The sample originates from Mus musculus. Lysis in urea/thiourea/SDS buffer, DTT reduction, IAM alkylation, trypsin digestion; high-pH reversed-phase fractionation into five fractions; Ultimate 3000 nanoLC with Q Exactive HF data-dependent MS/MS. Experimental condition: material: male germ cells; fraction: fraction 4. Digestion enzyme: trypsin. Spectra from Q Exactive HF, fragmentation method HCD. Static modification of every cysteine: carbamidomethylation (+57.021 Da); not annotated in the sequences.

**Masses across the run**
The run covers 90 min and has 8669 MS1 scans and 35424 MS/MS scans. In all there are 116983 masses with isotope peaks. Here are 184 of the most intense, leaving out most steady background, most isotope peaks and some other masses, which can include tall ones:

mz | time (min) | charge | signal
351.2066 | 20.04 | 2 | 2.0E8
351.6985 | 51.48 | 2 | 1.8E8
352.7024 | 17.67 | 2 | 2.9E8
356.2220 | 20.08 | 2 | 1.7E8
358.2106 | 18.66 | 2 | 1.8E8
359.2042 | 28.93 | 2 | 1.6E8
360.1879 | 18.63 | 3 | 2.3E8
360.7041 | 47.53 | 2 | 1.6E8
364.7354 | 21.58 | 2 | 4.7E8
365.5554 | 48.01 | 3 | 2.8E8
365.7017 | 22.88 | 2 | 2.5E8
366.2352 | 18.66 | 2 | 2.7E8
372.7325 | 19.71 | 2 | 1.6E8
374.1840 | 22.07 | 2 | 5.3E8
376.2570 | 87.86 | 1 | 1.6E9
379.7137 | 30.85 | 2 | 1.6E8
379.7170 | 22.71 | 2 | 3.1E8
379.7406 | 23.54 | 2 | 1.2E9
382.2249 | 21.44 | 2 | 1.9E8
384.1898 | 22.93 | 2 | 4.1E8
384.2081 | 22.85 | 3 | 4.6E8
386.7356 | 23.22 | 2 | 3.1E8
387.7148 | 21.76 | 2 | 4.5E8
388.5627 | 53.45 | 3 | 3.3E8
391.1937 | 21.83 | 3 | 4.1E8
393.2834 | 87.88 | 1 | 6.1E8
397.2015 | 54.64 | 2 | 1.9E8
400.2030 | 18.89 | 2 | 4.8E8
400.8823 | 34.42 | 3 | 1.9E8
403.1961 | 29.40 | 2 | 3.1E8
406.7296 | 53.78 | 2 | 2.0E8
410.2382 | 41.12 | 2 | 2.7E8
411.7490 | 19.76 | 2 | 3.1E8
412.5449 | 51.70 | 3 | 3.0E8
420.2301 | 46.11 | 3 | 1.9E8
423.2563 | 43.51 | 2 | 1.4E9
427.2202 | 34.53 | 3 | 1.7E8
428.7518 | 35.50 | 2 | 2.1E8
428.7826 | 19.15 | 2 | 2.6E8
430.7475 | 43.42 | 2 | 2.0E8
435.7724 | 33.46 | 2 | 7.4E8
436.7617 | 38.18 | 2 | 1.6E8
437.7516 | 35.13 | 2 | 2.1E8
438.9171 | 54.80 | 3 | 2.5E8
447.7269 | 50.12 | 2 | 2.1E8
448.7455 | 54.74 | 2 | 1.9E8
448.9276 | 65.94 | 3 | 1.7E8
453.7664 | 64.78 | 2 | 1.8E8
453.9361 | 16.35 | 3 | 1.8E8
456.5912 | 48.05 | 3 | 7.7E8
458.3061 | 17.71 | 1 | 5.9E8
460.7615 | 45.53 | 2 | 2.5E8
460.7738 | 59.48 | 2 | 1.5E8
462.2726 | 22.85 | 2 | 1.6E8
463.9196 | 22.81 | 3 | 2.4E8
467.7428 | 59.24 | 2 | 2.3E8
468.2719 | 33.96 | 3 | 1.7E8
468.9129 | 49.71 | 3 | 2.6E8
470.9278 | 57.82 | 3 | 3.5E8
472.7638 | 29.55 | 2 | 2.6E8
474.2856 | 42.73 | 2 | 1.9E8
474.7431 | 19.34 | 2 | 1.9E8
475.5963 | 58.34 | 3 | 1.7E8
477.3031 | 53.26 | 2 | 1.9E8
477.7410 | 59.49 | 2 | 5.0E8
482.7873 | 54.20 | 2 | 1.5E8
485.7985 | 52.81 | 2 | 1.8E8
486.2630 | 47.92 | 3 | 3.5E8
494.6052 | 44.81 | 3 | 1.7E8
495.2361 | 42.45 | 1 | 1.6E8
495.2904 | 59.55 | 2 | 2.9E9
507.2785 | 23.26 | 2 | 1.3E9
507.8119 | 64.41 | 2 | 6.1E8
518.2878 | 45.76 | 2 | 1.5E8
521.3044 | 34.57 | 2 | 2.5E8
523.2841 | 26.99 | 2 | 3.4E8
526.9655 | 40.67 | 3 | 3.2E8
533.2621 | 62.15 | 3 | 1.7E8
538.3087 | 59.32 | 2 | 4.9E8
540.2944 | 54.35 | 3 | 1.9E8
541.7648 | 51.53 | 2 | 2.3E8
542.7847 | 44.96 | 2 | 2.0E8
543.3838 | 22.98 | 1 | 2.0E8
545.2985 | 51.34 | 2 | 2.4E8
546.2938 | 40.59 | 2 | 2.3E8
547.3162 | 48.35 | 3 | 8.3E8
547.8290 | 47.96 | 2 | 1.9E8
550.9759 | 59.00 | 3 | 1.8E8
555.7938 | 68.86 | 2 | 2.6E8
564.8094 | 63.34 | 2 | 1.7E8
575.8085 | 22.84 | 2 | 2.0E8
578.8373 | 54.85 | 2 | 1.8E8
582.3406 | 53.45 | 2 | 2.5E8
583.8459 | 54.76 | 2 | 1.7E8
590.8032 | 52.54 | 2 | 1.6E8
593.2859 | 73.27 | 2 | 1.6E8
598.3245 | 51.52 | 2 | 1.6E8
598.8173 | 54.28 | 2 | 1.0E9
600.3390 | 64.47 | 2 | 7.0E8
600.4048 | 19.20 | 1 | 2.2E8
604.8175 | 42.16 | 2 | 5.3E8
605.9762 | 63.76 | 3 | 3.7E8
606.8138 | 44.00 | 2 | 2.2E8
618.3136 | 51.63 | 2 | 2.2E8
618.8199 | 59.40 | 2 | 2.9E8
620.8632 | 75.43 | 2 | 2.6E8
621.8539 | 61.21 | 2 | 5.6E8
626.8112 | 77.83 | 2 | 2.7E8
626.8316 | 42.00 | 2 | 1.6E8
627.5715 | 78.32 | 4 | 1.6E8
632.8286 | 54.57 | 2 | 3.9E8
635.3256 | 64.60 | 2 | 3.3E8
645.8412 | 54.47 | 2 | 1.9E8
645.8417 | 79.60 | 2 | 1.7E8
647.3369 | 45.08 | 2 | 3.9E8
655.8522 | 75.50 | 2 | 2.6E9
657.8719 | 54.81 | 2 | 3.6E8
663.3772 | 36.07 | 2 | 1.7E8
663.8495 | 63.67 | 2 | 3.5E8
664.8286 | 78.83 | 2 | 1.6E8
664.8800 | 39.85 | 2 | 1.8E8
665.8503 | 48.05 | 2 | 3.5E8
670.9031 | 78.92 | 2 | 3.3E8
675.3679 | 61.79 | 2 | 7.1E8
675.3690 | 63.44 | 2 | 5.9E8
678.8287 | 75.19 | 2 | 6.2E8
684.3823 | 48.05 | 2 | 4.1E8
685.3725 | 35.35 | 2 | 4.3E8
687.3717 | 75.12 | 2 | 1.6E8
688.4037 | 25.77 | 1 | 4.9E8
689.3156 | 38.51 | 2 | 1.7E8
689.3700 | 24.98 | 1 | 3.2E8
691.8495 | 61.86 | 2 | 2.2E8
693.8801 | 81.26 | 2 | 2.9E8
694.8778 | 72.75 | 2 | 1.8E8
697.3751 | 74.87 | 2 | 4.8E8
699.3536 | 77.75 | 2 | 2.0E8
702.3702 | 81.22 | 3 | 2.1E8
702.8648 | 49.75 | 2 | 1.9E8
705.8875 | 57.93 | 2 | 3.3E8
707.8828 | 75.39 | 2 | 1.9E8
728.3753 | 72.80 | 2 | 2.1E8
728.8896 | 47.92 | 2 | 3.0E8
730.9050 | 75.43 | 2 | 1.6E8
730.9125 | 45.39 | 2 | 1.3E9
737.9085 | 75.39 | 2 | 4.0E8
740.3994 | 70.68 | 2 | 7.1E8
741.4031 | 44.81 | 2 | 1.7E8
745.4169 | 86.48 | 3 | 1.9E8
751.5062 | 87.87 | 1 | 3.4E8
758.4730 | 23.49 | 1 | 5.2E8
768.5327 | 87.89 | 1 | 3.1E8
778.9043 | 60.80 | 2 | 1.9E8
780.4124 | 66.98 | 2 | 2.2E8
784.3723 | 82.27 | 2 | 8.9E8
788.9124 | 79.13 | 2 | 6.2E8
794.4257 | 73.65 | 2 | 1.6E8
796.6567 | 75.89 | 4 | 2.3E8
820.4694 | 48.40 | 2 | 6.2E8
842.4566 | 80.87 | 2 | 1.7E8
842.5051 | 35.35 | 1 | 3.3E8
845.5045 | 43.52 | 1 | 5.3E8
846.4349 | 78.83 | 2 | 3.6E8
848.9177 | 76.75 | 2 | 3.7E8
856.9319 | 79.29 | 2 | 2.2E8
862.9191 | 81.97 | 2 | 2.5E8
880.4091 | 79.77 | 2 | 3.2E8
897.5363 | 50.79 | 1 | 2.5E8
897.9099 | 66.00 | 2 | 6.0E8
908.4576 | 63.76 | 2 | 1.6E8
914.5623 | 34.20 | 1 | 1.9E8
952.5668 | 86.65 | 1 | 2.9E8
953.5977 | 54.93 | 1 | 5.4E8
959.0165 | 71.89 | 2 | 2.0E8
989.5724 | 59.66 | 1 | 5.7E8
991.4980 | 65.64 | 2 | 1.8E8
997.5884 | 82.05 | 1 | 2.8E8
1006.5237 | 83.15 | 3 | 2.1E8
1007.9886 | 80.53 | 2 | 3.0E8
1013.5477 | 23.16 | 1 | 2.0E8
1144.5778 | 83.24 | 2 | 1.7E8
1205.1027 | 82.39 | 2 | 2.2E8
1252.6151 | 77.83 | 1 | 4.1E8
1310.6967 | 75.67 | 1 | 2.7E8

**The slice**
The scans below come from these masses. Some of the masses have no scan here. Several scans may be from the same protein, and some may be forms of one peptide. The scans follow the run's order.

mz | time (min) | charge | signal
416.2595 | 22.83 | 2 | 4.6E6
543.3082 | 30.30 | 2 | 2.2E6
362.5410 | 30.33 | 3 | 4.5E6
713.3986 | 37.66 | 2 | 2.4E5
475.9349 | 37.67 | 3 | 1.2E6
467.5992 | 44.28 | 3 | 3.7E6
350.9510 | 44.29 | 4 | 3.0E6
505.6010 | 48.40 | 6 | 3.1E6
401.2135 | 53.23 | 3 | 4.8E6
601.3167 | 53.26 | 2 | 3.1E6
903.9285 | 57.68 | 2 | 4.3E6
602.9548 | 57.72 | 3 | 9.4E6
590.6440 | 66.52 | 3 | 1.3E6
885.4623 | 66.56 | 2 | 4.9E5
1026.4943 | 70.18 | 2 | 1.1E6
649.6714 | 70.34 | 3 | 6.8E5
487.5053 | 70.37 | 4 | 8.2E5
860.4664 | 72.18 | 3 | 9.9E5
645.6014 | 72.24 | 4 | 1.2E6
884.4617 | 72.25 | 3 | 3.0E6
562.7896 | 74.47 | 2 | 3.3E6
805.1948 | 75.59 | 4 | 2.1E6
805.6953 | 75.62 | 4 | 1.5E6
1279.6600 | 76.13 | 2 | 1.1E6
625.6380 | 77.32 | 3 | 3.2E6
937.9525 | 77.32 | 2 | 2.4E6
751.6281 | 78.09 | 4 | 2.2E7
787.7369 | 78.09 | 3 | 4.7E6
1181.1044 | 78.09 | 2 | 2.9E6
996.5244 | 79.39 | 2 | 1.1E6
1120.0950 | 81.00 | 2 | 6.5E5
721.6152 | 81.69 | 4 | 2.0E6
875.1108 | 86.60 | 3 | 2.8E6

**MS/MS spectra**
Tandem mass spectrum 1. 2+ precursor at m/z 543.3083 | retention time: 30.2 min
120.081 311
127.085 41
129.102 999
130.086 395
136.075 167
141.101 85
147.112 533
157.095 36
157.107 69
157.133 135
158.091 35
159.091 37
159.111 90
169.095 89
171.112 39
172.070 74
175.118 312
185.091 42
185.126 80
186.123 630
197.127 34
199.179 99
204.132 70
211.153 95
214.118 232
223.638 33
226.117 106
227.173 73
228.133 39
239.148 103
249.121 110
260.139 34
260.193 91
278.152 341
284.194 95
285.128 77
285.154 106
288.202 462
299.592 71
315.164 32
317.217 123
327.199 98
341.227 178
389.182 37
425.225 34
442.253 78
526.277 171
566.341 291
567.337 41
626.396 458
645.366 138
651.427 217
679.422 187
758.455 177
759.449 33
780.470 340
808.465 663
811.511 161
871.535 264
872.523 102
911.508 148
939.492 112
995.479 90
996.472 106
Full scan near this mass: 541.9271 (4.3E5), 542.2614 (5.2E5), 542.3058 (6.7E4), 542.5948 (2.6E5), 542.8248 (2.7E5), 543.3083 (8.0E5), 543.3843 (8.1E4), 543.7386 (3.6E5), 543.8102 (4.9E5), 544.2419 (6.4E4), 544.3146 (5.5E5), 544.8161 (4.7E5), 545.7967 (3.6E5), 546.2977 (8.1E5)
Peak annotations: y1-H2O (129.102) | b7 (808.465) | y1 (147.112) | y1-NH3 (130.086) | y2 (278.152) | a7 (780.470) | b5 (566.341) | a6 (651.427) | b6 (679.422) | b3 (341.227) | a8 (911.508) | a2 (157.133) | b8 (939.492) | b2 (185.126) | y3-H2O (389.182) | y2-H2O (260.139)
Top candidate: AIRPQIEMK
ID confidence: 0.99
Protein: DNA-dependent protein kinase catalytic subunit (Prkdc, P97313)

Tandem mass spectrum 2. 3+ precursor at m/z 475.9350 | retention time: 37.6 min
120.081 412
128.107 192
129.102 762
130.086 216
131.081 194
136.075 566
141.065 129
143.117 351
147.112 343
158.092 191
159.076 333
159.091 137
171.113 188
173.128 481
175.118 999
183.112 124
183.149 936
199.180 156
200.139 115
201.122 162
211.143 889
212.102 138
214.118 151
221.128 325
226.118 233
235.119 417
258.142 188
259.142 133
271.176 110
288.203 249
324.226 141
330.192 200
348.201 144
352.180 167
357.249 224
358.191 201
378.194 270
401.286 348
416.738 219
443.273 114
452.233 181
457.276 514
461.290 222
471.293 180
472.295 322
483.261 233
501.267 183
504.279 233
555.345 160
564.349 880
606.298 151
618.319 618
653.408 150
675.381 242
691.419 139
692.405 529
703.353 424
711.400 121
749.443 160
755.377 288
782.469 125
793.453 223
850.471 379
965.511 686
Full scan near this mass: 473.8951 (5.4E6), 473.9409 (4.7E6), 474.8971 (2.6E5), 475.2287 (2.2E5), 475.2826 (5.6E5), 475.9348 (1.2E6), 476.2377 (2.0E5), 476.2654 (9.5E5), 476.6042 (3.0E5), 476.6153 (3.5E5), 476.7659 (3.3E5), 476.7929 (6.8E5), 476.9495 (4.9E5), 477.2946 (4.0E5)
Peak annotations: y1 (175.118) | y8 (965.511) | y5 (618.319) | b2 (235.119) | y6 (755.377) | y6^2+ (378.194) | y4 (504.279) | y8^2+ (483.261) | b4 (461.290) | b3-H2O (330.192) | y1-NH3 (158.092) | b6-H2O (653.408) | b3 (348.201) | int(PII) (324.226) | b4-H2O (443.273)
Top candidate: HPIIPIHNSLER
ID confidence: 0.98
Protein: Pleckstrin homology domain-containing family A member 8 (Plekha8, Q80W71)

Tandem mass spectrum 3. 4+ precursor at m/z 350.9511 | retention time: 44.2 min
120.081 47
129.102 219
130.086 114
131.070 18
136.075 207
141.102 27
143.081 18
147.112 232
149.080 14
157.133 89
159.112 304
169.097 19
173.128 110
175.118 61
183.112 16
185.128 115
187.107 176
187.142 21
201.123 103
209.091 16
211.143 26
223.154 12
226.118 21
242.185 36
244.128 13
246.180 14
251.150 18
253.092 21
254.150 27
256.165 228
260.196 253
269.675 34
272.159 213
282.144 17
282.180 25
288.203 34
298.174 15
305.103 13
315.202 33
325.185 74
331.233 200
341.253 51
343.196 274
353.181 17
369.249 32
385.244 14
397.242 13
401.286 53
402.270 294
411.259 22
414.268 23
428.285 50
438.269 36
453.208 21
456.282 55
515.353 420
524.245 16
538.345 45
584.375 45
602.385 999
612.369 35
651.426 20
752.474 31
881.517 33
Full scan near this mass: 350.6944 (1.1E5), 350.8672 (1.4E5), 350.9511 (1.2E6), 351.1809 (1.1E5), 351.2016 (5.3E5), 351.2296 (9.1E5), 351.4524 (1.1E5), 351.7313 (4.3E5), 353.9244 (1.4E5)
Peak annotations: Y immonium (136.075) | y1 (175.118) | y3 (401.286) | y4 (538.345) | y4^2+ (269.675) | y2 (288.203) | y7 (881.517) | y6 (752.474) | y5 (651.426)
Top candidate: IYDKETLHLLR
ID confidence: 0.90
Protein: WD repeat-containing protein 89 (Wdr89, Q9D0R9)

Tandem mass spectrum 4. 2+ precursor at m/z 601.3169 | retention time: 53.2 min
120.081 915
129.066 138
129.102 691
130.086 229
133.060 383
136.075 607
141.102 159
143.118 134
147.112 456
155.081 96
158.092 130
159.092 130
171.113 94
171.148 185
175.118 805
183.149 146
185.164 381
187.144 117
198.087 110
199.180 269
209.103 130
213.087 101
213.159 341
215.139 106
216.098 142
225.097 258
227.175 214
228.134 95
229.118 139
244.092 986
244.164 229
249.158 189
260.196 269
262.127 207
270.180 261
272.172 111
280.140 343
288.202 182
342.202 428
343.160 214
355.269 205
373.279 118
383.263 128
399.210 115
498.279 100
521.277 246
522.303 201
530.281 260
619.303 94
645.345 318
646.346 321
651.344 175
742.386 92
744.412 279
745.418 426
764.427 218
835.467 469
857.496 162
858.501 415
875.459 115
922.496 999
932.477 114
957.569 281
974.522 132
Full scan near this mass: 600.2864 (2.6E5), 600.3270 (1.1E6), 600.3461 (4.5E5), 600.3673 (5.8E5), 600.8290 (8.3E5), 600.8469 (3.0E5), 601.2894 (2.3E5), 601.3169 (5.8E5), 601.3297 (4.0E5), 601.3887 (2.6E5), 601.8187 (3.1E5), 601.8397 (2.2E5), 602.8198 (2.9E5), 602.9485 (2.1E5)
Peak annotations: y8 (922.496) | F immonium (120.081) | y1 (175.118) | y7 (835.467) | b3 (280.140) | y9^2+ (530.281) | y9-H2O^2+ (521.277) | y6 (764.427) | b3-H2O (262.127) | y4 (522.303) | y2 (288.202) | y5 (651.344) | y1-NH3 (158.092)
Top candidate: AAHSALESFLR
ID confidence: 0.99
Protein: DNA-dependent protein kinase catalytic subunit (Prkdc, P97313)

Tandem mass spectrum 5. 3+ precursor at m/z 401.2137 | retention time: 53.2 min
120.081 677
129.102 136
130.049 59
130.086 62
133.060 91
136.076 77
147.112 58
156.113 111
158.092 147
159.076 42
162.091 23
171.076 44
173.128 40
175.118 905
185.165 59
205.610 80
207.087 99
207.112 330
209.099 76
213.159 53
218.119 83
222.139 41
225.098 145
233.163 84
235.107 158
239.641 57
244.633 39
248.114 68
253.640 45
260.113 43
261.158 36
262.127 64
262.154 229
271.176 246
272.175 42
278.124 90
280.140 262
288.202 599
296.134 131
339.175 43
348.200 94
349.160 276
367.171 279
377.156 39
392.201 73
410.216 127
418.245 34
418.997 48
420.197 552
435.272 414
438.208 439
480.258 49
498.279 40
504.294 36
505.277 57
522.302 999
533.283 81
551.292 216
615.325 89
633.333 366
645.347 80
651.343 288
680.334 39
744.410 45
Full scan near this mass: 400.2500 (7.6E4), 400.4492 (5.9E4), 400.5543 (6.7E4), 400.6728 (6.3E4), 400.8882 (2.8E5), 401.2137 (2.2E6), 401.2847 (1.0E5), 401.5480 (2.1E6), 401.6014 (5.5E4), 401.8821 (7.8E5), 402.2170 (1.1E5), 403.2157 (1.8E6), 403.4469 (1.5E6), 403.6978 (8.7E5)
The same neutral mass as scan 4, at another charge and at about the same time. Shared peaks include that scan's b3, y1, y2, y4 and y5.
Peak annotations: y4 (522.302) | y1 (175.118) | F immonium (120.081) | y2 (288.202) | b5-H2O (420.197) | b5 (438.208) | y3 (435.272) | y5-H2O (633.333) | int(SF-CO) (207.112) | y5 (651.343) | b4 (367.171) | b4-H2O (349.160) | b3 (280.140) | y2-NH3 (271.176) | b6 (551.292) | int(SF) (235.107) | y1-NH3 (158.092) | int(HS) (225.098) | int(AHS) (296.134) | a5 (410.216) | int(HS-H2O) (207.087) | int(AHS-H2O) (278.124) | int(FL-CO) (233.163) | b6-H2O (533.283) | b3-H2O (262.127) | y4-NH3 (505.277) | a4 (339.175) | int(SA) (159.076) | b7 (680.334) | int(FL) (261.158) | y4-H2O (504.294)
Top candidate: AAHSALESFLR
ID confidence: 0.99
Protein: DNA-dependent protein kinase catalytic subunit (Prkdc, P97313)

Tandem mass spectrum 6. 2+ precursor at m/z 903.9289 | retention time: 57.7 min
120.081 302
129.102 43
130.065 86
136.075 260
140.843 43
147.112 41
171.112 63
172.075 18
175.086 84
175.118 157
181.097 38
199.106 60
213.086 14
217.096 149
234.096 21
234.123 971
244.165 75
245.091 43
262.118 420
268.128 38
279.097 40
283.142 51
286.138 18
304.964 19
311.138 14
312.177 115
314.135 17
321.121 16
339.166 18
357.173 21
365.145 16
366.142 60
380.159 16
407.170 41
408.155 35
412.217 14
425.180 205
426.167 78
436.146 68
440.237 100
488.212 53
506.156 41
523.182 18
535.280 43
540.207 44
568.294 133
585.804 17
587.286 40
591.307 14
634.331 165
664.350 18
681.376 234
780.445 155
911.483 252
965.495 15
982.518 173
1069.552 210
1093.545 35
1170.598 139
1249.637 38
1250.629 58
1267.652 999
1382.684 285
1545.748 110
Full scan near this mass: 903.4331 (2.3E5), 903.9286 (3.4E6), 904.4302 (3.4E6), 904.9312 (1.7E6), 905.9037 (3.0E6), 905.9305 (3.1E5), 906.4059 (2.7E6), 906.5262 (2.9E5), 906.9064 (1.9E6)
Peak annotations: y11 (1267.652) | a2 (234.123) | b2 (262.118) | F immonium (120.081) | y12 (1382.684) | Y immonium (136.075) | y7 (911.483) | y5 (681.376) | y9 (1069.552) | b3 (425.180) | y8 (982.518) | y11^2+ (634.331) | y1 (175.118) | y6 (780.445) | y10 (1170.598) | y4 (568.294) | y2 (312.177) | y13 (1545.748) | y3 (440.237) | int(FYD) (426.167) | int(PT-CO) (171.112) | int(PT) (199.106) | y11-NH3 (1250.629) | int(PTSAM) (488.212) | int(FY-CO) (283.142) | b4 (540.207) | b2-NH3 (245.091) | y9^2+ (535.280) | b3-H2O (407.170) | int(YD) (279.097) | int(PTSAMV) (587.286) | int(PT-H2O) (181.097) | int(PTS-H2O) (268.128) | y11-H2O (1249.637) | b3-NH3 (408.155) | int(PTSA) (357.173) | int(PTS) (286.138) | y5-NH3 (664.350) | b4-NH3 (523.182) | y10^2+ (585.804) | int(DPT) (314.135) | y8-NH3 (965.495) | int(FY) (311.138) | int(DP) (213.086)
Top candidate: NFYDPTSAMVLQQHR
ID confidence: 0.99
Protein: Piwi-like protein 2 (Piwil2, Q8CDG1)

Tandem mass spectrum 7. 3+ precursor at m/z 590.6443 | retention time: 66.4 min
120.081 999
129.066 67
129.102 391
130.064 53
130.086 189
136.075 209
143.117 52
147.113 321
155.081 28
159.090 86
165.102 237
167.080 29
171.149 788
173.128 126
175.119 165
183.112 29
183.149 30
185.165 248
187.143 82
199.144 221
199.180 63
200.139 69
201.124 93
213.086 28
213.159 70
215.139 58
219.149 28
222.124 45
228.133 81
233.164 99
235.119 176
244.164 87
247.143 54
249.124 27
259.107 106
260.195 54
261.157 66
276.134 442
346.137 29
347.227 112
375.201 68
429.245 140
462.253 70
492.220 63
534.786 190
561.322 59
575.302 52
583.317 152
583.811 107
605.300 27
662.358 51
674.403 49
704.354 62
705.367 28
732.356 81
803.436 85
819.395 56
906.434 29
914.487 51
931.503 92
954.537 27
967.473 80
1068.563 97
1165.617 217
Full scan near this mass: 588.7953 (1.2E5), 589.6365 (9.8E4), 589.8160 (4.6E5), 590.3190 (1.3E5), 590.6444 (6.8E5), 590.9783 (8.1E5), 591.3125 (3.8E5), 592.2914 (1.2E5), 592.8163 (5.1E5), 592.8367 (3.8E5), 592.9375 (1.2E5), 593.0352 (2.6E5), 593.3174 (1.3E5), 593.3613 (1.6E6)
Peak annotations: F immonium (120.081) | a2 (171.149) | int(FQ) (276.134) | y1-H2O (129.102) | y1 (147.113) | int(IV-CO) (185.165) | b2 (199.144) | y10 (1165.617) | y9^2+ (534.786) | y1-NH3 (130.086) | int(PH) (235.119) | y10^2+ (583.317) | int(SL-CO) (173.128) | y3 (347.227) | y9 (1068.563) | int(SL) (201.124) | y8 (931.503) | y7 (803.436) | b8 (967.473) | int(IV) (213.159) | y4 (462.253) | int(VFQ) (375.201) | int(PHQE) (492.220) | y12-NH3^2+ (704.354) | y5 (561.322) | y2 (260.195) | int(VF) (247.143) | y8-NH3 (914.487) | y6 (674.403) | int(SL-H2O) (183.112) | int(VF-CO) (219.149) | b5 (605.300)
Top candidate: VVFQMPHQEIVDSLK
ID confidence: 0.99
Protein: Piwi-like protein 2 (Piwil2, Q8CDG1)

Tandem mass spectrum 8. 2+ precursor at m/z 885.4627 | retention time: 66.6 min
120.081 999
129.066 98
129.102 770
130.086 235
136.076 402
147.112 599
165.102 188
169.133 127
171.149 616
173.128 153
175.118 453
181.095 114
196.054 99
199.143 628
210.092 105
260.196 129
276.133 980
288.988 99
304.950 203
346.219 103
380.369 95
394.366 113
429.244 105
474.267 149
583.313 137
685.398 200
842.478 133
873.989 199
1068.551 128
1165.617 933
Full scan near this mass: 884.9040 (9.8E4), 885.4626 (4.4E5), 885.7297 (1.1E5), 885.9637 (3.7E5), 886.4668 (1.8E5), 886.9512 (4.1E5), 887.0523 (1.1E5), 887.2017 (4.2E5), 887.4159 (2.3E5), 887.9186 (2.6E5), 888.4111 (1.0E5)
Same neutral mass as scan 7, in a different charge state and at about the same time. Recurring here: that scan's b2, y1, y2, y10 and y10^2+.
Peak annotations: F immonium (120.081) | int(FQ) (276.133) | y10 (1165.617) | y1-H2O (129.102) | b2 (199.143) | a2 (171.149) | y1 (147.112) | y1-NH3 (130.086) | b4 (474.267) | y10^2+ (583.313) | y2 (260.196)
Top candidate: VVFQMPHQEIVDSLK
ID confidence: 0.99
Protein: Piwi-like protein 2 (Piwil2, Q8CDG1)

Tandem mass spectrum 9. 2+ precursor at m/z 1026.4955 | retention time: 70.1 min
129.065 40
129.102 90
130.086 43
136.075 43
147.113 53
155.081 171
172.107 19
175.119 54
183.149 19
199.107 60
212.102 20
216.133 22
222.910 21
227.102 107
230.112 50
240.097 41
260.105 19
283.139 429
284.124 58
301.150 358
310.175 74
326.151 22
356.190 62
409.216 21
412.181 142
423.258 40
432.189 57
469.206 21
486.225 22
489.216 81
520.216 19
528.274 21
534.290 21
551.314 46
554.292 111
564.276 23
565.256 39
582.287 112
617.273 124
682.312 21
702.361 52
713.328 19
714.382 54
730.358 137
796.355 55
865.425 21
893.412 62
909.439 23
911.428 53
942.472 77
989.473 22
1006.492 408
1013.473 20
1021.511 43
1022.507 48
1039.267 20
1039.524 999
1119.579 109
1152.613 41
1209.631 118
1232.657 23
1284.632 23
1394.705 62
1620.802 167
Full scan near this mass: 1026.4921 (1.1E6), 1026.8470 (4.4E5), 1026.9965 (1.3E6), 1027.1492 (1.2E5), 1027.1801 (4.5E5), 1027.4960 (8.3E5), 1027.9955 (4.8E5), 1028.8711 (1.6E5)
Peak annotations: y8 (1039.524) | b3-H2O (283.139) | b3 (301.150) | b2-H2O (155.081) | y14 (1620.802) | int(PEGQ) (412.181) | int(PPMYQL) (730.358) | int(PPMYQ) (617.273) | y10 (1209.631) | int(PEGQGL) (582.287) | int(PE) (227.102) | y1-H2O (129.102) | int(PPMY) (489.216) | y7 (942.472) | y2 (310.175) | int(GQGL) (356.190) | y12 (1394.705) | int(PE-CO) (199.107) | b3-NH3 (284.124) | b4 (432.189) | y5 (714.382) | y1 (147.113) | int(TQ) (230.112) | y8-NH3 (1022.507) | y4 (551.314) | y1-NH3 (130.086) | Y immonium (136.075) | y9 (1152.613) | y3 (423.258) | int(PPM) (326.151) | y4-NH3 (534.290) | int(PEGQG) (469.206) | b10 (1013.473) | int(TQ-H2O) (212.102) | int(QM) (260.105)
Top candidate: ATQMPEGQGLPPMYQLYK
ID confidence: 0.99
Protein: DNA-dependent protein kinase catalytic subunit (Prkdc, P97313)

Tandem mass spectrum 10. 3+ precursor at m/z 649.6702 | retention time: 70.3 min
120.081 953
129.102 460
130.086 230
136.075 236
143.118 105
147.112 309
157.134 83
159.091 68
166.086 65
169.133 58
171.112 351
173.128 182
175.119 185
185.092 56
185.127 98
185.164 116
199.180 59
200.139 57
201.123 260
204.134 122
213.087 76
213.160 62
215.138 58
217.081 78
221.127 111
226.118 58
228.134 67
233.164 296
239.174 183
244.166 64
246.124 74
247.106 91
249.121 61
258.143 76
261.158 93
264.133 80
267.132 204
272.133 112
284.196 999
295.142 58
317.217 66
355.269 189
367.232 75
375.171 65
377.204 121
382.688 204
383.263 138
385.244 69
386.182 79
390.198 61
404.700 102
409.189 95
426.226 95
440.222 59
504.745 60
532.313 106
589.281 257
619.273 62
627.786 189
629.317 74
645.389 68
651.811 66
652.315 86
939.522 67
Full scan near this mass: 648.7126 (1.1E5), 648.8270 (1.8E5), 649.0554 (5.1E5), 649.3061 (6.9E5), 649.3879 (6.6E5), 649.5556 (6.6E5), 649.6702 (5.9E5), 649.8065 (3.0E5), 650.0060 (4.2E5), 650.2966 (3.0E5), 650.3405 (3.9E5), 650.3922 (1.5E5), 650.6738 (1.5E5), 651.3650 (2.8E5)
Peak annotations: F immonium (120.081) | y1-H2O (129.102) | y1 (147.112) | y1-NH3 (130.086) | y2 (204.134) | b2 (272.133) | y5 (532.313) | b3 (409.189) | b5 (652.315) | y5-NH3^2+ (258.143) | y6 (645.389) | y8 (939.522) | y3 (317.217) | b10^2+ (651.811) | b6-NH3^2+ (375.171) | int(LEF) (390.198) | b8^2+ (504.745) | b7^2+ (440.222)
Top candidate: RDHKDNLEFFLTNLGK
ID confidence: 0.99
Protein: Fatty acid synthase (Fasn, P19096)

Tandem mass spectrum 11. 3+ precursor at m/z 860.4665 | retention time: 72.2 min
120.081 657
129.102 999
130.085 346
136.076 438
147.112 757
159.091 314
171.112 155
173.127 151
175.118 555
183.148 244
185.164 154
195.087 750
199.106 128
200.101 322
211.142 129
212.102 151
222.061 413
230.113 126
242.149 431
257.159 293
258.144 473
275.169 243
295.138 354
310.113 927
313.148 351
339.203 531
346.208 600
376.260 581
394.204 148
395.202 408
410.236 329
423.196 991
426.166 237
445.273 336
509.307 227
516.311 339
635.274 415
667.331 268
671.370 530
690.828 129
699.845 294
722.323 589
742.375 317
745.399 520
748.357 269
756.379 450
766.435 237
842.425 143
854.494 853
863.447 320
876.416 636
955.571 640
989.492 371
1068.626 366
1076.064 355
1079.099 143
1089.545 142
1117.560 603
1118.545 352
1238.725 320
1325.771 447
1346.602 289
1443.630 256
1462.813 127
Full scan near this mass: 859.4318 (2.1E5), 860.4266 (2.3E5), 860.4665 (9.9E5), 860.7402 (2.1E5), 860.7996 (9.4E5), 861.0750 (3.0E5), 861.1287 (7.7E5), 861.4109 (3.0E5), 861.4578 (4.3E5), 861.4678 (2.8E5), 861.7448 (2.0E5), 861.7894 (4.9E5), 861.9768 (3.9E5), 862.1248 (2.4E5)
Peak annotations: y1-H2O (129.102) | b4 (423.196) | b3 (310.113) | y8 (854.494) | y1 (147.112) | b2 (195.087) | b8 (876.416) | b10 (1117.560) | y3 (346.208) | int(PLQ) (339.203) | y2-NH3 (258.144) | b14^2+ (756.379) | y13 (1325.771) | int(IQ) (242.149) | b6 (635.274) | a4 (395.202) | b9 (989.492) | y10 (1068.626) | y1-NH3 (130.085) | y5 (516.311) | y4 (445.273) | int(PLQA) (410.236) | int(QA) (200.101) | y12 (1238.725) | b16^2+ (863.447) | b13^2+ (699.845) | y2-H2O (257.159) | b7 (748.357) | int(LP-CO) (183.148) | y2 (275.169) | int(PLQAV) (509.307) | int(GL) (171.112) | b4^2+ (212.102) | y20^2+ (1079.099) | int(LP) (211.142) | b13-H2O^2+ (690.828) | int(TP) (199.106) | y14 (1462.813)
Top candidate: HGDLPDIQIQHSGLITPLQAVAQK
ID confidence: 0.99
Protein: DNA-dependent protein kinase catalytic subunit (Prkdc, P97313)

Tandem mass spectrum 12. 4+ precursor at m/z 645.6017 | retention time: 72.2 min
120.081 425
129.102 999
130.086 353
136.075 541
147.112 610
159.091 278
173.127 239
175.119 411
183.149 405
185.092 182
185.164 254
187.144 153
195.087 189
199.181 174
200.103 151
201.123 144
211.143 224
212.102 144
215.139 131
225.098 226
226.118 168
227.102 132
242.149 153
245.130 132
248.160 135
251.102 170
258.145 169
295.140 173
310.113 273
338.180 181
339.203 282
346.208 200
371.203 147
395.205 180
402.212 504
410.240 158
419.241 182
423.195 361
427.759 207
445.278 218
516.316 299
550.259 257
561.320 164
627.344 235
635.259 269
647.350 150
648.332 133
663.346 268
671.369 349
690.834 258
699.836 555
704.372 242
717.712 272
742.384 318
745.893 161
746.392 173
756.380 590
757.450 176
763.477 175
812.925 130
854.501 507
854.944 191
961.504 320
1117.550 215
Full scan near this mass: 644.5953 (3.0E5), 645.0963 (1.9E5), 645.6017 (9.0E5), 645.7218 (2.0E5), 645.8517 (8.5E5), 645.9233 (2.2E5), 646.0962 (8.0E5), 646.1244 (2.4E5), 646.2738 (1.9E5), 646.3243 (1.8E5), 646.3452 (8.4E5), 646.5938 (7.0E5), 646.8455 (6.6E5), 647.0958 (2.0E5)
Same neutral mass as scan 11, in a different charge state and at about the same time. Shared peaks include scan 11's b10, b13^2+, b14^2+, y1, y3, y4, y5 and y8.
Peak annotations: y1-H2O (129.102) | y1 (147.112) | b14^2+ (756.380) | b13^2+ (699.836) | y8 (854.501) | b4 (423.195) | y1-NH3 (130.086) | y5 (516.316) | int(PLQ) (339.203) | b3 (310.113) | b13-H2O^2+ (690.834) | y6-NH3 (627.344) | y4 (445.278) | b10 (1117.550) | y8^2+ (427.759) | y3 (346.208) | b16-NH3^2+ (854.944) | b2 (195.087) | y8-NH3^2+ (419.241) | a4 (395.205) | y7 (757.450) | y2-NH3 (258.145) | int(PLQA) (410.240) | int(AVA) (242.149) | b4^2+ (212.102) | b15^2+ (812.925)
Top candidate: HGDLPDIQIQHSGLITPLQAVAQK
ID confidence: 0.99
Protein: DNA-dependent protein kinase catalytic subunit (Prkdc, P97313)

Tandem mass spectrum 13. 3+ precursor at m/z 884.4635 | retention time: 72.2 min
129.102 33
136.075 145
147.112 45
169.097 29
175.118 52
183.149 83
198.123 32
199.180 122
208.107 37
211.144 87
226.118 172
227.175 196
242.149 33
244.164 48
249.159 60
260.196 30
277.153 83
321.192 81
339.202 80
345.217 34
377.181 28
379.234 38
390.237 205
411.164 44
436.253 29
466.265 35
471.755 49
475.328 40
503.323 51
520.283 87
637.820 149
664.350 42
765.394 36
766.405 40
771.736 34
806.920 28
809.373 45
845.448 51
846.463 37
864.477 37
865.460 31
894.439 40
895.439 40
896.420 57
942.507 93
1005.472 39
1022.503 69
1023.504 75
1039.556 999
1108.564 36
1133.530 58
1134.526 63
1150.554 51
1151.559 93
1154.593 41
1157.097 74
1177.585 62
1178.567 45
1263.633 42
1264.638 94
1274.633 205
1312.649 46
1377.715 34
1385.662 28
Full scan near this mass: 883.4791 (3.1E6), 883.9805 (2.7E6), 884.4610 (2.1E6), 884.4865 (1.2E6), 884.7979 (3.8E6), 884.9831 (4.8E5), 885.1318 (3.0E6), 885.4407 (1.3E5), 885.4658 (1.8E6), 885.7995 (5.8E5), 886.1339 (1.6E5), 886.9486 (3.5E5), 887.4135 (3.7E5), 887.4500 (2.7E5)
Peak annotations: y9 (1039.556) | y8 (942.507) | b2 (211.144) | y9^2+ (520.283) | a2 (183.149) | b3-H2O (321.192) | b3 (339.202) | y22^2+ (1157.097) | y1 (175.118) | y7 (845.448) | y8^2+ (471.755) | y12 (1312.649) | int(HSAD) (411.164) | y10 (1154.593) | int(PPAL) (379.234) | y21^2+ (1108.564) | int(PPALS) (466.265) | y22^3+ (771.736) | b4 (436.253) | b16^2+ (806.920)
Top candidate: LPQPPALSPTSLHSADPPPVLTMER
ID confidence: 0.90
Protein: Piwi-like protein 2 (Piwil2, Q8CDG1)

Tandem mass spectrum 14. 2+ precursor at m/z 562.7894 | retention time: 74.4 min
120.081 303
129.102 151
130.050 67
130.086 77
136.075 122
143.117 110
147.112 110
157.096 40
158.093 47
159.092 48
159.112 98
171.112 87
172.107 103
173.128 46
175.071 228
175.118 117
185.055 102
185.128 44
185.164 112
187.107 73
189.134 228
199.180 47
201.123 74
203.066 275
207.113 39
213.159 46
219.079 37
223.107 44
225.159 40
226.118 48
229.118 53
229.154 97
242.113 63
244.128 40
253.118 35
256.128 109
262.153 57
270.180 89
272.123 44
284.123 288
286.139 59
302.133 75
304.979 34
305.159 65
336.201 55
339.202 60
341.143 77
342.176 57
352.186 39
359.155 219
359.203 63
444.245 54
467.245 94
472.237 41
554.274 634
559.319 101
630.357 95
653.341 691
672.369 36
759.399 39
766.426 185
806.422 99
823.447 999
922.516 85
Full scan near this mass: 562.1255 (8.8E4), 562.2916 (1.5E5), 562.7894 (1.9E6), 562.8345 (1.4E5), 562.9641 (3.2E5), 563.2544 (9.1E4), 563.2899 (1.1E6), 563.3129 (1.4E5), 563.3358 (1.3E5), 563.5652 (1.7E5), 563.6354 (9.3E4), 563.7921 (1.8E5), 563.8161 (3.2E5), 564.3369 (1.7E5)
Peak annotations: y7 (823.447) | y5 (653.341) | y4 (554.274) | F immonium (120.081) | b3-H2O (284.123) | b2 (203.066) | y1 (189.134) | a2 (175.071) | b4 (359.155) | y6 (766.426) | int(VG-CO) (129.102) | int(LV-CO) (185.164) | int(GL-CO) (143.117) | y1-NH3 (172.107) | b2-H2O (185.055) | y7-NH3 (806.422) | int(SV-CO) (159.112) | y3 (467.245) | int(VGL) (270.180) | int(GL) (171.112) | y8 (922.516) | b4-H2O (341.143) | b3 (302.133) | int(SV) (187.107) | y2 (336.201) | a5 (444.245) | int(SVG-H2O) (226.118) | int(LV) (213.159) | b5 (472.237) | int(VG) (157.096) | int(SVG) (244.128) | int(SM) (219.079)
Top candidate: DSVGLVSMFR(me)
ID confidence: 0.90
Protein: Piwi-like protein 2 (Piwil2, Q8CDG1)

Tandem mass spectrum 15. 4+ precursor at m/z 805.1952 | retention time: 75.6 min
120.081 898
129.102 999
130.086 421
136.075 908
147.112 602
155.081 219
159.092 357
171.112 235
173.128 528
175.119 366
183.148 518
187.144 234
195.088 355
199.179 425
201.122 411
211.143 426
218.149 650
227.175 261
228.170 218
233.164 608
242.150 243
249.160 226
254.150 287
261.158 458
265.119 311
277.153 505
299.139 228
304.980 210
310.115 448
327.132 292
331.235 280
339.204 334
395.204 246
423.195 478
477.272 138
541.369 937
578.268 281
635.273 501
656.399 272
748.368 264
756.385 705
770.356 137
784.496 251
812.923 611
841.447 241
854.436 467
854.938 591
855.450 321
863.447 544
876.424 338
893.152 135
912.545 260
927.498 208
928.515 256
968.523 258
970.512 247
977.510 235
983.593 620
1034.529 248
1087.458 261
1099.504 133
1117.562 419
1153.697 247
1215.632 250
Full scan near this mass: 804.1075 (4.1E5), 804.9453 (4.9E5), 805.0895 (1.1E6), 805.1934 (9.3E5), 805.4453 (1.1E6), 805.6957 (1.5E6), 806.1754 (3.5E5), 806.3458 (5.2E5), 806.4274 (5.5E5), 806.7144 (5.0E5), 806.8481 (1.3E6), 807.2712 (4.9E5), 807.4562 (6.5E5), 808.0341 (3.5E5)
Peak annotations: y1-H2O (129.102) | y5 (541.369) | b14^2+ (756.385) | y2 (218.149) | y9 (983.593) | b15^2+ (812.923) | y1 (147.112) | b16-NH3^2+ (854.938) | b16^2+ (863.447) | int(LP-CO) (183.148) | b6 (635.273) | b4 (423.195) | b16-H2O^2+ (854.436) | b3 (310.115) | int(LP) (211.143) | int(LI-CO) (199.179) | y1-NH3 (130.086) | b10 (1117.562) | y2-NH3 (201.122) | b2 (195.088) | b8 (876.424) | int(PLQ) (339.204) | y3 (331.235) | y6 (656.399) | b7 (748.368) | int(LI) (227.175) | y8 (912.545) | b18^2+ (968.523) | y7 (784.496) | y11 (1153.697) | a4 (395.204) | int(IQ) (242.150) | int(GL) (171.112)
Top candidate: HGDLPDIQIQHSGLITPLQAVAQKDPIIAK via the M+1 peak
ID confidence: 0.99
Protein: DNA-dependent protein kinase catalytic subunit (Prkdc, P97313)

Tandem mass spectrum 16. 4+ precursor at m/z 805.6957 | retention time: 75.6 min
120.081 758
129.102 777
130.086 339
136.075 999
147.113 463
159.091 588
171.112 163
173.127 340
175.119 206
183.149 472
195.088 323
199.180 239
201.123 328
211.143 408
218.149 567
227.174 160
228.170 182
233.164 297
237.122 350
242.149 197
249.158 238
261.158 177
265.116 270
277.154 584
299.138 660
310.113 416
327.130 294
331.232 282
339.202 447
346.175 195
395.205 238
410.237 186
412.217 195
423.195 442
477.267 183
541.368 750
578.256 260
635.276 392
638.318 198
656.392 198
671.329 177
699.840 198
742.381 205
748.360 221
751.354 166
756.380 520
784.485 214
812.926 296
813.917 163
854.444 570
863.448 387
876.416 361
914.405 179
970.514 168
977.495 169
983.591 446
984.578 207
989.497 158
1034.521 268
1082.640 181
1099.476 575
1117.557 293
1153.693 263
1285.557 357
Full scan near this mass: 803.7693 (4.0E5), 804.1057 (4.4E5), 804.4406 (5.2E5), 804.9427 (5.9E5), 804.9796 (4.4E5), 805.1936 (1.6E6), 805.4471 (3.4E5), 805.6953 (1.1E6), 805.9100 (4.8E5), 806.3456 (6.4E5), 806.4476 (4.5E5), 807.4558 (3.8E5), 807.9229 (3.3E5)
Peak annotations: y1-H2O (129.102) | y5 (541.368) | b16-H2O^2+ (854.444) | y2 (218.149) | b14^2+ (756.380) | int(LP-CO) (183.149) | y1 (147.113) | int(PLQ) (339.202) | y9 (983.591) | b4 (423.195) | b3 (310.113) | int(LP) (211.143) | b6 (635.276) | b16^2+ (863.448) | b8 (876.416) | y1-NH3 (130.086) | y2-NH3 (201.123) | b2 (195.088) | b15^2+ (812.926) | b10 (1117.557) | y3 (331.232) | y11 (1153.693) | int(LI-CO) (199.180) | a4 (395.205) | b7 (748.360) | y7 (784.485) | b13^2+ (699.840) | y6 (656.392) | int(IQ) (242.149) | int(PLQA) (410.237) | y10 (1082.640) | b12^2+ (671.329) | int(GL) (171.112) | int(LI) (227.174) | b9 (989.497)
Top candidate: HGDLPDIQIQHSGLITPLQAVAQKDPIIAK via the M+3 peak
ID confidence: 0.95
Protein: DNA-dependent protein kinase catalytic subunit (Prkdc, P97313)

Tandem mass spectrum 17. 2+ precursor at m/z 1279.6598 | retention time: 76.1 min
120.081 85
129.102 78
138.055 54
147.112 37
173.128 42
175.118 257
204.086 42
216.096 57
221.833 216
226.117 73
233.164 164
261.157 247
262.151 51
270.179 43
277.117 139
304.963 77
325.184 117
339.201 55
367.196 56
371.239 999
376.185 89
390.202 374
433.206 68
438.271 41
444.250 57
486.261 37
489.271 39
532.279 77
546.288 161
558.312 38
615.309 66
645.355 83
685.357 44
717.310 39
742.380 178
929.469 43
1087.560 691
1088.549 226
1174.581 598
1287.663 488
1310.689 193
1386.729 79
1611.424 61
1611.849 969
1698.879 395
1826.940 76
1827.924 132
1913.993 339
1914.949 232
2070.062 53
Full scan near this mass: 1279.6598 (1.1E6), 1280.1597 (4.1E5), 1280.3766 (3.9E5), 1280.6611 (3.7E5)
Peak annotations: y3 (371.239) | y15 (1611.849) | y10 (1087.560) | y11 (1174.581) | y12 (1287.663) | y16 (1698.879) | b3 (390.202) | y18 (1913.993) | y1 (175.118) | b2 (261.157) | y7 (742.380) | a2 (233.164) | b5 (546.288) | int(FE) (277.117) | int(PQV) (325.184) | int(FEV) (376.185) | F immonium (120.081) | b6 (645.355) | y13 (1386.729) | y17 (1826.940) | int(PQ) (226.117) | int(FEVG) (433.206) | int(SQ) (216.096) | y20 (2070.062) | y6 (685.357) | b9-H2O (929.469) | int(PQVL) (438.271) | b4 (489.271) | y4 (486.261)
Top candidate: IFEVGVSQSPQVLSPTFGAQDPVR
ID confidence: 0.99
Protein: Secernin-2 (Scrn2, Q8VCA8)

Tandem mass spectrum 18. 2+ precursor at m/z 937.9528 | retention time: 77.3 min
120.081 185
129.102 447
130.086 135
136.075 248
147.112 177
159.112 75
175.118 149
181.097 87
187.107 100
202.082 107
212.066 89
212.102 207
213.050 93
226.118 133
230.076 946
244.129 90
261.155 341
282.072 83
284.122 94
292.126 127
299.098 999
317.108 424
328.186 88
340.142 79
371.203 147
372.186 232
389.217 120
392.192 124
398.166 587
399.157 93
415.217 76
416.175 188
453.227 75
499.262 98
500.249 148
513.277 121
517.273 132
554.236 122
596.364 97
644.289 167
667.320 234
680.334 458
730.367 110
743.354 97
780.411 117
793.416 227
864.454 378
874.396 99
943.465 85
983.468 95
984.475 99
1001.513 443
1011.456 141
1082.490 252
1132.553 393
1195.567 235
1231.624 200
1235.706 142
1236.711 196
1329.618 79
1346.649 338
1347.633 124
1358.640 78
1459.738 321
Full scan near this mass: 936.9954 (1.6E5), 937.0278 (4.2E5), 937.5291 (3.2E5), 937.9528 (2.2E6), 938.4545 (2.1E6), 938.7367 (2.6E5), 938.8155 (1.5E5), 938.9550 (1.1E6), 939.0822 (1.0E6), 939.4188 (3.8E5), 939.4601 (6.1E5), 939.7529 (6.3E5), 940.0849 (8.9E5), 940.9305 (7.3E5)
Peak annotations: b3-H2O (299.098) | b2 (230.076) | b4-H2O (398.166) | y5 (680.334) | y1-H2O (129.102) | y8 (1001.513) | b3 (317.108) | y9 (1132.553) | y7 (864.454) | y2 (261.155) | y11 (1346.649) | y12 (1459.738) | b10 (1082.490) | Y immonium (136.075) | b11 (1195.567) | y3-NH3 (372.186) | y6 (793.416) | y10 (1231.624) | b4 (416.175) | y1 (147.112) | b6 (644.289) | y4-NH3 (500.249) | y3-H2O (371.203) | b9 (1011.456) | y1-NH3 (130.086) | y4 (517.273) | int(YQ) (292.126) | y3 (389.217) | y12^2+ (730.367) | a2 (202.082) | int(SV) (187.107) | b8 (874.396) | y4-H2O (499.262) | b7 (743.354) | b2-NH3 (213.050) | y2-NH3 (244.129) | b2-H2O (212.066) | int(VLD) (328.186) | int(MHA) (340.142) | y11-NH3 (1329.618) | b12 (1358.640) | int(DSVL) (415.217) | int(MHAI) (453.227) | int(SV-CO) (159.112)
Top candidate: NDSVLDVMHAIYQQNK
ID confidence: 0.99
Protein: Piwi-like protein 2 (Piwil2, Q8CDG1)

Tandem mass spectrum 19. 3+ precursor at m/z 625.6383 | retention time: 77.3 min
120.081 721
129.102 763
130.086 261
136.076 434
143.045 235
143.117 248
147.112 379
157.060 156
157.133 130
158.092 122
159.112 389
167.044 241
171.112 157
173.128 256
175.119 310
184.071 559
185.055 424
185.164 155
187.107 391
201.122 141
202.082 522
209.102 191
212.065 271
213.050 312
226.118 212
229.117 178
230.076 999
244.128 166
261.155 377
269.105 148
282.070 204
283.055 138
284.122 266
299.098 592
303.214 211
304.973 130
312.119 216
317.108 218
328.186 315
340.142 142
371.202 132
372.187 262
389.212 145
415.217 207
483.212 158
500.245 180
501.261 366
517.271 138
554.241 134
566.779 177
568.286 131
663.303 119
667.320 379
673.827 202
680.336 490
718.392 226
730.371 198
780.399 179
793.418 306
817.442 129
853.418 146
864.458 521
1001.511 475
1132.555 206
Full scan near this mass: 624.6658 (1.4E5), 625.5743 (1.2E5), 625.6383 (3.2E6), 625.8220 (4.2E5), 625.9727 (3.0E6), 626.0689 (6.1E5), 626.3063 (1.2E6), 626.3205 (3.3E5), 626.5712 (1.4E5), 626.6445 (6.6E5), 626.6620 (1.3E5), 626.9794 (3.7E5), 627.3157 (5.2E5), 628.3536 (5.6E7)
The same neutral mass as scan 18, in a different charge state and at about the same time. The peaks in common include scan 18's y3, y4, y5, y6, y7, y8, y9 and y12^2+.
Peak annotations: b2 (230.076) | y1-H2O (129.102) | b3-H2O (299.098) | a2 (202.082) | y7 (864.458) | y5 (680.336) | y8 (1001.511) | Y immonium (136.076) | int(SV) (187.107) | int(SV-CO) (159.112) | y1 (147.112) | y2 (261.155) | y8^2+ (501.261) | int(VLD) (328.186) | b2-NH3 (213.050) | y6 (793.418) | b2-H2O (212.065) | y3-NH3 (372.187) | y1-NH3 (130.086) | b3 (317.108) | int(DSVL) (415.217) | y9 (1132.555) | y11^2+ (673.827) | y12^2+ (730.371) | int(HA) (209.102) | y4-NH3 (500.245) | int(LD) (229.117) | y9^2+ (566.779) | y2-NH3 (244.128) | int(MH) (269.105) | y3 (389.212) | int(MHA) (340.142) | int(LD-CO) (201.122) | y4 (517.271) | y3-H2O (371.202) | y5-NH3 (663.303)
Top candidate: NDSVLDVMHAIYQQNK
ID confidence: 0.99
Protein: Piwi-like protein 2 (Piwil2, Q8CDG1)

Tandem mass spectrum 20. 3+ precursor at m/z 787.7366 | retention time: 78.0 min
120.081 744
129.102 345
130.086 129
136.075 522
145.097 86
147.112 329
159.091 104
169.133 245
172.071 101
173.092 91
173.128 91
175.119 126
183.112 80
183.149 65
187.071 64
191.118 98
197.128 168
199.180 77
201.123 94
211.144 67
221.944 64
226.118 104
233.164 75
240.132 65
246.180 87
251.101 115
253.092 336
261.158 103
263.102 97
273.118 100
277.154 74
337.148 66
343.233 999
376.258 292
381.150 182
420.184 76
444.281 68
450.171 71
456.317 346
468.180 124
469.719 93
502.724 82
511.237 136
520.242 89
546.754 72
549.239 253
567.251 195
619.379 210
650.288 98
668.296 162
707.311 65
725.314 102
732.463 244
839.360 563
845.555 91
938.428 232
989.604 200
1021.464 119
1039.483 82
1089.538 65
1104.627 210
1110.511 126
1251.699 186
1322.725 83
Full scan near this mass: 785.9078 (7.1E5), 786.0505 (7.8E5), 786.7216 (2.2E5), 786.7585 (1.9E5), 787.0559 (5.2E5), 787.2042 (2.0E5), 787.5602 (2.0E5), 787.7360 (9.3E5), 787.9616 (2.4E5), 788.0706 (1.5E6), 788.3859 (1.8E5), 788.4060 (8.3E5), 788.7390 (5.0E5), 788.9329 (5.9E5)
Peak annotations: y3 (343.233) | F immonium (120.081) | b8 (839.360) | Y immonium (136.075) | y4 (456.317) | y1-H2O (129.102) | b2 (253.092) | y1 (147.112) | b5-H2O (549.239) | int(PV-CO) (169.133) | y6 (732.463) | b9 (938.428) | y10 (1104.627) | y5 (619.379) | y9 (989.604) | b5 (567.251) | y11 (1251.699) | b3 (381.150) | int(PV) (197.128) | b6 (668.296) | b10-H2O^2+ (511.237) | y1-NH3 (130.086) | b11 (1110.511) | b4 (468.180) | b10-H2O (1021.464) | b7 (725.314) | int(GN) (172.071) | int(TGN) (273.118) | b6-H2O (650.288) | int(FD) (263.102) | int(VT) (201.123) | b9^2+ (469.719) | int(VT-CO) (173.128) | int(TA) (173.092) | y7 (845.555) | b10^2+ (520.242) | y2 (246.180) | int(TA-CO) (145.097) | y12 (1322.725) | b10 (1039.483) | int(VT-H2O) (183.112) | b8^2+ (420.184) | int(LY) (277.154) | b11-H2O^2+ (546.754) | b4-H2O (450.171) | int(LP) (211.144) | int(LP-CO) (183.149) | b7-H2O (707.311)
Top candidate: DHQSVTGNVTAFDGSILYLPVK
ID confidence: 0.99
Protein: Piwi-like protein 2 (Piwil2, Q8CDG1)

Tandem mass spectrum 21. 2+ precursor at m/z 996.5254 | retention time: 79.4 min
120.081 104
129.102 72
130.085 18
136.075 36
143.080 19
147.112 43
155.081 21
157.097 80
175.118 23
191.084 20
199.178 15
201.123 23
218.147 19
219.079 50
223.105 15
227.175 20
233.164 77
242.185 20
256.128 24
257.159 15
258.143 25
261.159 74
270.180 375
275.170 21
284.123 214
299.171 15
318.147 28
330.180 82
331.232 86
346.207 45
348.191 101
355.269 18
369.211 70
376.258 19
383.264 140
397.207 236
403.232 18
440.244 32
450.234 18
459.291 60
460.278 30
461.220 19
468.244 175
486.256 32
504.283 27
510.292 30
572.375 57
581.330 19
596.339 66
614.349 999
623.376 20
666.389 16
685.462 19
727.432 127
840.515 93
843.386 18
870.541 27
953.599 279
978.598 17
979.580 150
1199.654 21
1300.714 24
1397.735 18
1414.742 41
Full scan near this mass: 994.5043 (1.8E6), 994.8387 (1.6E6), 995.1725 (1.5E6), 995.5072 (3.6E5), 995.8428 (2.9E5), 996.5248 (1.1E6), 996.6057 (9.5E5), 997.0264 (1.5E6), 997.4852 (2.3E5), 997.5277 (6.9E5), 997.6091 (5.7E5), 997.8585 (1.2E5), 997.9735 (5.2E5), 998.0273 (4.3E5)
Peak annotations: F immonium (120.081) | b3 (348.191) | b3-H2O (330.180) | a2 (233.164) | b2 (261.159) | y1-H2O (129.102) | y4 (459.291) | y5 (572.375) | y3 (346.207) | y1 (147.112) | y13 (1414.742) | y8 (870.541) | y2-NH3 (258.143) | y12 (1300.714) | y2 (275.170) | y11 (1199.654) | y6 (685.462) | b4-H2O (461.220) | y1-NH3 (130.085) | y2-H2O (257.159)
Top candidate: FLSMVNTDDVNAIILAQK
ID confidence: 0.99
Protein: KxDL motif-containing protein 1 (Kxd1, E9Q4P0)

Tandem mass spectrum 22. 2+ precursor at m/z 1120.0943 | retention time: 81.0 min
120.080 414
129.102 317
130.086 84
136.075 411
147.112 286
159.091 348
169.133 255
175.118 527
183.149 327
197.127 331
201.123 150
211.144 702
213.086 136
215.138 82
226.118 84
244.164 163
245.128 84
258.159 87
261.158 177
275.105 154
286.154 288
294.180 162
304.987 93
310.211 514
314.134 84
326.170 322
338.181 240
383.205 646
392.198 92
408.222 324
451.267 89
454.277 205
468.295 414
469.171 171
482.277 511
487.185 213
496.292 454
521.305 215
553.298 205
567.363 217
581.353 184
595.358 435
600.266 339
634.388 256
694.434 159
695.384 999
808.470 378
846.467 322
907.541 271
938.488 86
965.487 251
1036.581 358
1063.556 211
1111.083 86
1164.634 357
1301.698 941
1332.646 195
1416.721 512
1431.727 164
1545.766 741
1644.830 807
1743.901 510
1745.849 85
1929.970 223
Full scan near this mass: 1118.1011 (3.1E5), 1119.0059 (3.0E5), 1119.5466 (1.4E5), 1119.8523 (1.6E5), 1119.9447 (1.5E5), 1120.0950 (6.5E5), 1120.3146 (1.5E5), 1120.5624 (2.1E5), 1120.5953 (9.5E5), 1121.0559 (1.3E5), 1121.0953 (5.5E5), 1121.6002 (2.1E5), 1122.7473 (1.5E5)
Peak annotations: y5 (695.384) | y10 (1301.698) | y13 (1644.830) | y12 (1545.766) | b2 (211.144) | int(PVW) (383.205) | y1 (175.118) | b3 (310.211) | y11 (1416.721) | int(PVWV) (482.277) | y14 (1743.901) | b4 (496.292) | b5 (595.358) | a4 (468.295) | F immonium (120.080) | Y immonium (136.075) | y6 (808.470) | y8 (1036.581) | y9 (1164.634) | W immonium (159.091) | int(PV) (197.127) | a2 (183.149) | int(VW) (286.154) | y7 (907.541) | int(PV-CO) (169.133) | y15^2+ (965.487) | y2 (338.181) | y15 (1929.970) | a5 (567.363) | y17^2+ (1063.556) | b11 (1332.646) | int(FI) (261.158) | b12 (1431.727) | b6 (694.434) | y3 (451.267) | int(VW-CO) (258.159) | b8 (938.488) | p-H2O^2+ (1111.083) | int(PF) (245.128)
Top candidate: LPVWVVEDHQEVLPFIYR
ID confidence: 0.99
Protein: UPF0489 protein C5orf22 homolog (Q8BGC1)

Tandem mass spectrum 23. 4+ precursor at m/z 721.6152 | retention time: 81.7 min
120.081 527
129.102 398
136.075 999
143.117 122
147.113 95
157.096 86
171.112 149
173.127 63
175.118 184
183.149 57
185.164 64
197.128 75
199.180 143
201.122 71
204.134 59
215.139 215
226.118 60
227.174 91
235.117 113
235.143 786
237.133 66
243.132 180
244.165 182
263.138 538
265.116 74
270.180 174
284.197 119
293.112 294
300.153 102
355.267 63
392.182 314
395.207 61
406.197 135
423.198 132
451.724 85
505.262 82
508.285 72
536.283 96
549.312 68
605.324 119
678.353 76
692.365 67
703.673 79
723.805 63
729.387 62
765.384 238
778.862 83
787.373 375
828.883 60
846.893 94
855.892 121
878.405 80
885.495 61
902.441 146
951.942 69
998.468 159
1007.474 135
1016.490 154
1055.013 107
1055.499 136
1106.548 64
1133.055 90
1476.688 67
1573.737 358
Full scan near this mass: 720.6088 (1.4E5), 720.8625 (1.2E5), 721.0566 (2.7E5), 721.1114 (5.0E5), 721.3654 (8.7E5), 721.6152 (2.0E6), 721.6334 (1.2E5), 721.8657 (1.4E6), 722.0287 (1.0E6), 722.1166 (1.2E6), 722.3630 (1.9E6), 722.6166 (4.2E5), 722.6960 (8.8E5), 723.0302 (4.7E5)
Peak annotations: Y immonium (136.075) | a2 (235.143) | b2 (263.138) | F immonium (120.081) | int(GV-CO) (129.102) | y13^2+ (787.373) | y13 (1573.737) | b3 (392.182) | int(YE) (293.112) | y6 (765.384) | int(EL-CO) (215.139) | y1 (175.118) | int(EL) (243.132) | int(LGV) (270.180) | y17^2+ (998.468) | y8 (1016.490) | int(LG) (171.112) | y7 (902.441) | int(LL-CO) (199.180) | int(YEL) (406.197) | int(GEVH) (423.198) | int(LG-CO) (143.117) | y14^2+ (855.892) | int(LLG) (284.197) | int(HP) (235.117) | y18^2+ (1055.013) | int(LGE) (300.153) | y14-H2O^2+ (846.893) | int(LL) (227.174) | y20^2+ (1133.055) | int(GV) (157.096) | y7^2+ (451.724) | y13-NH3^2+ (778.862) | b4 (505.262) | y18^3+ (703.673) | y5 (678.353) | int(YE-CO) (265.116) | y4 (549.312) | y12 (1476.688) | int(VH) (237.133)
Top candidate: VYELLGVLGEVHPSEMINHSENLFR via the M+1 peak
ID confidence: 0.99
Protein: DNA-dependent protein kinase catalytic subunit (Prkdc, P97313)

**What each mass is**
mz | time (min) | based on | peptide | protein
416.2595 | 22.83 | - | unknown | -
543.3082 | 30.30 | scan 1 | AIRPQIEMK | Prkdc
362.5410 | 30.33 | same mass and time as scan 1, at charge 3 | AIRPQIEMK | Prkdc
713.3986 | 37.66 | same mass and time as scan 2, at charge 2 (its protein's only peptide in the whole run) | HPIIPIHNSLER | Plekha8 (rests on one peptide)
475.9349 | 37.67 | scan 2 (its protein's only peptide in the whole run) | HPIIPIHNSLER | Plekha8 (rests on one peptide)
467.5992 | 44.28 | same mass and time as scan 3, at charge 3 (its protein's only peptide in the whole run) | IYDKETLHLLR | Wdr89 (rests on one peptide)
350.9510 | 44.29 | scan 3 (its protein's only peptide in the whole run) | IYDKETLHLLR | Wdr89 (rests on one peptide)
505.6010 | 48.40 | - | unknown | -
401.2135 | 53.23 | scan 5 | AAHSALESFLR | Prkdc
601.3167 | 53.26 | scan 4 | AAHSALESFLR | Prkdc
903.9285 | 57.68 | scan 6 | NFYDPTSAMVLQQHR | Piwil2
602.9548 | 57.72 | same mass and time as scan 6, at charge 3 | NFYDPTSAMVLQQHR | Piwil2
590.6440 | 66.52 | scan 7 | VVFQMPHQEIVDSLK | Piwil2
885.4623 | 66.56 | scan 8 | VVFQMPHQEIVDSLK | Piwil2
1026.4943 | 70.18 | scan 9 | ATQMPEGQGLPPMYQLYK | Prkdc
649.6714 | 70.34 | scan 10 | RDHKDNLEFFLTNLGK | Fasn
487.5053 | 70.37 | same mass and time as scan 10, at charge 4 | RDHKDNLEFFLTNLGK | Fasn
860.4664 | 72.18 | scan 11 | HGDLPDIQIQHSGLITPLQAVAQK | Prkdc
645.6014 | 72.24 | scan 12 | HGDLPDIQIQHSGLITPLQAVAQK | Prkdc
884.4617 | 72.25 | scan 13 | LPQPPALSPTSLHSADPPPVLTMER | Piwil2
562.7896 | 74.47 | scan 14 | DSVGLVSMFR(me) | Piwil2
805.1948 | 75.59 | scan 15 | HGDLPDIQIQHSGLITPLQAVAQKDPIIAK via the M+1 peak | Prkdc
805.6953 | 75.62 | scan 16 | HGDLPDIQIQHSGLITPLQAVAQKDPIIAK via the M+3 peak | Prkdc
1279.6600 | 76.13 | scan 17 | IFEVGVSQSPQVLSPTFGAQDPVR | Scrn2
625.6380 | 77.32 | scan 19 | NDSVLDVMHAIYQQNK | Piwil2
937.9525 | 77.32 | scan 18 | NDSVLDVMHAIYQQNK | Piwil2
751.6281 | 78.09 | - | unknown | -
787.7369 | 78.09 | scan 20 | DHQSVTGNVTAFDGSILYLPVK | Piwil2
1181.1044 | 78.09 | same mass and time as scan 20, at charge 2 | DHQSVTGNVTAFDGSILYLPVK | Piwil2
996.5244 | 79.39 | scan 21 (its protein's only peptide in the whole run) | FLSMVNTDDVNAIILAQK | Kxd1 (rests on one peptide)
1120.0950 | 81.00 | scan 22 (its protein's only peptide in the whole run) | LPVWVVEDHQEVLPFIYR | UPF0489 protein C5orf22 homolog (Q8BGC1) (rests on one peptide)
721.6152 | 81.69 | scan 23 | VYELLGVLGEVHPSEMINHSENLFR via the M+1 peak | Prkdc
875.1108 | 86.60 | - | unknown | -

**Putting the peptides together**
- Scans 1, 4, 5, 9, 11, 12, 15, 16 and 23: 6 peptides of DNA-dependent protein kinase catalytic subunit (Prkdc, P97313). These scans cover residues 174-198, 255-263, 311-321, 943-960 and 2778-2807 of its 4128 residues.
- Scans 6, 7, 8, 13, 14, 18, 19 and 20: 6 peptides of Piwi-like protein 2 (Piwil2, Q8CDG1). These scans cover residues 65-74, 182-206, 261-282, 340-354, 385-400 and 773-787 of its 971 residues.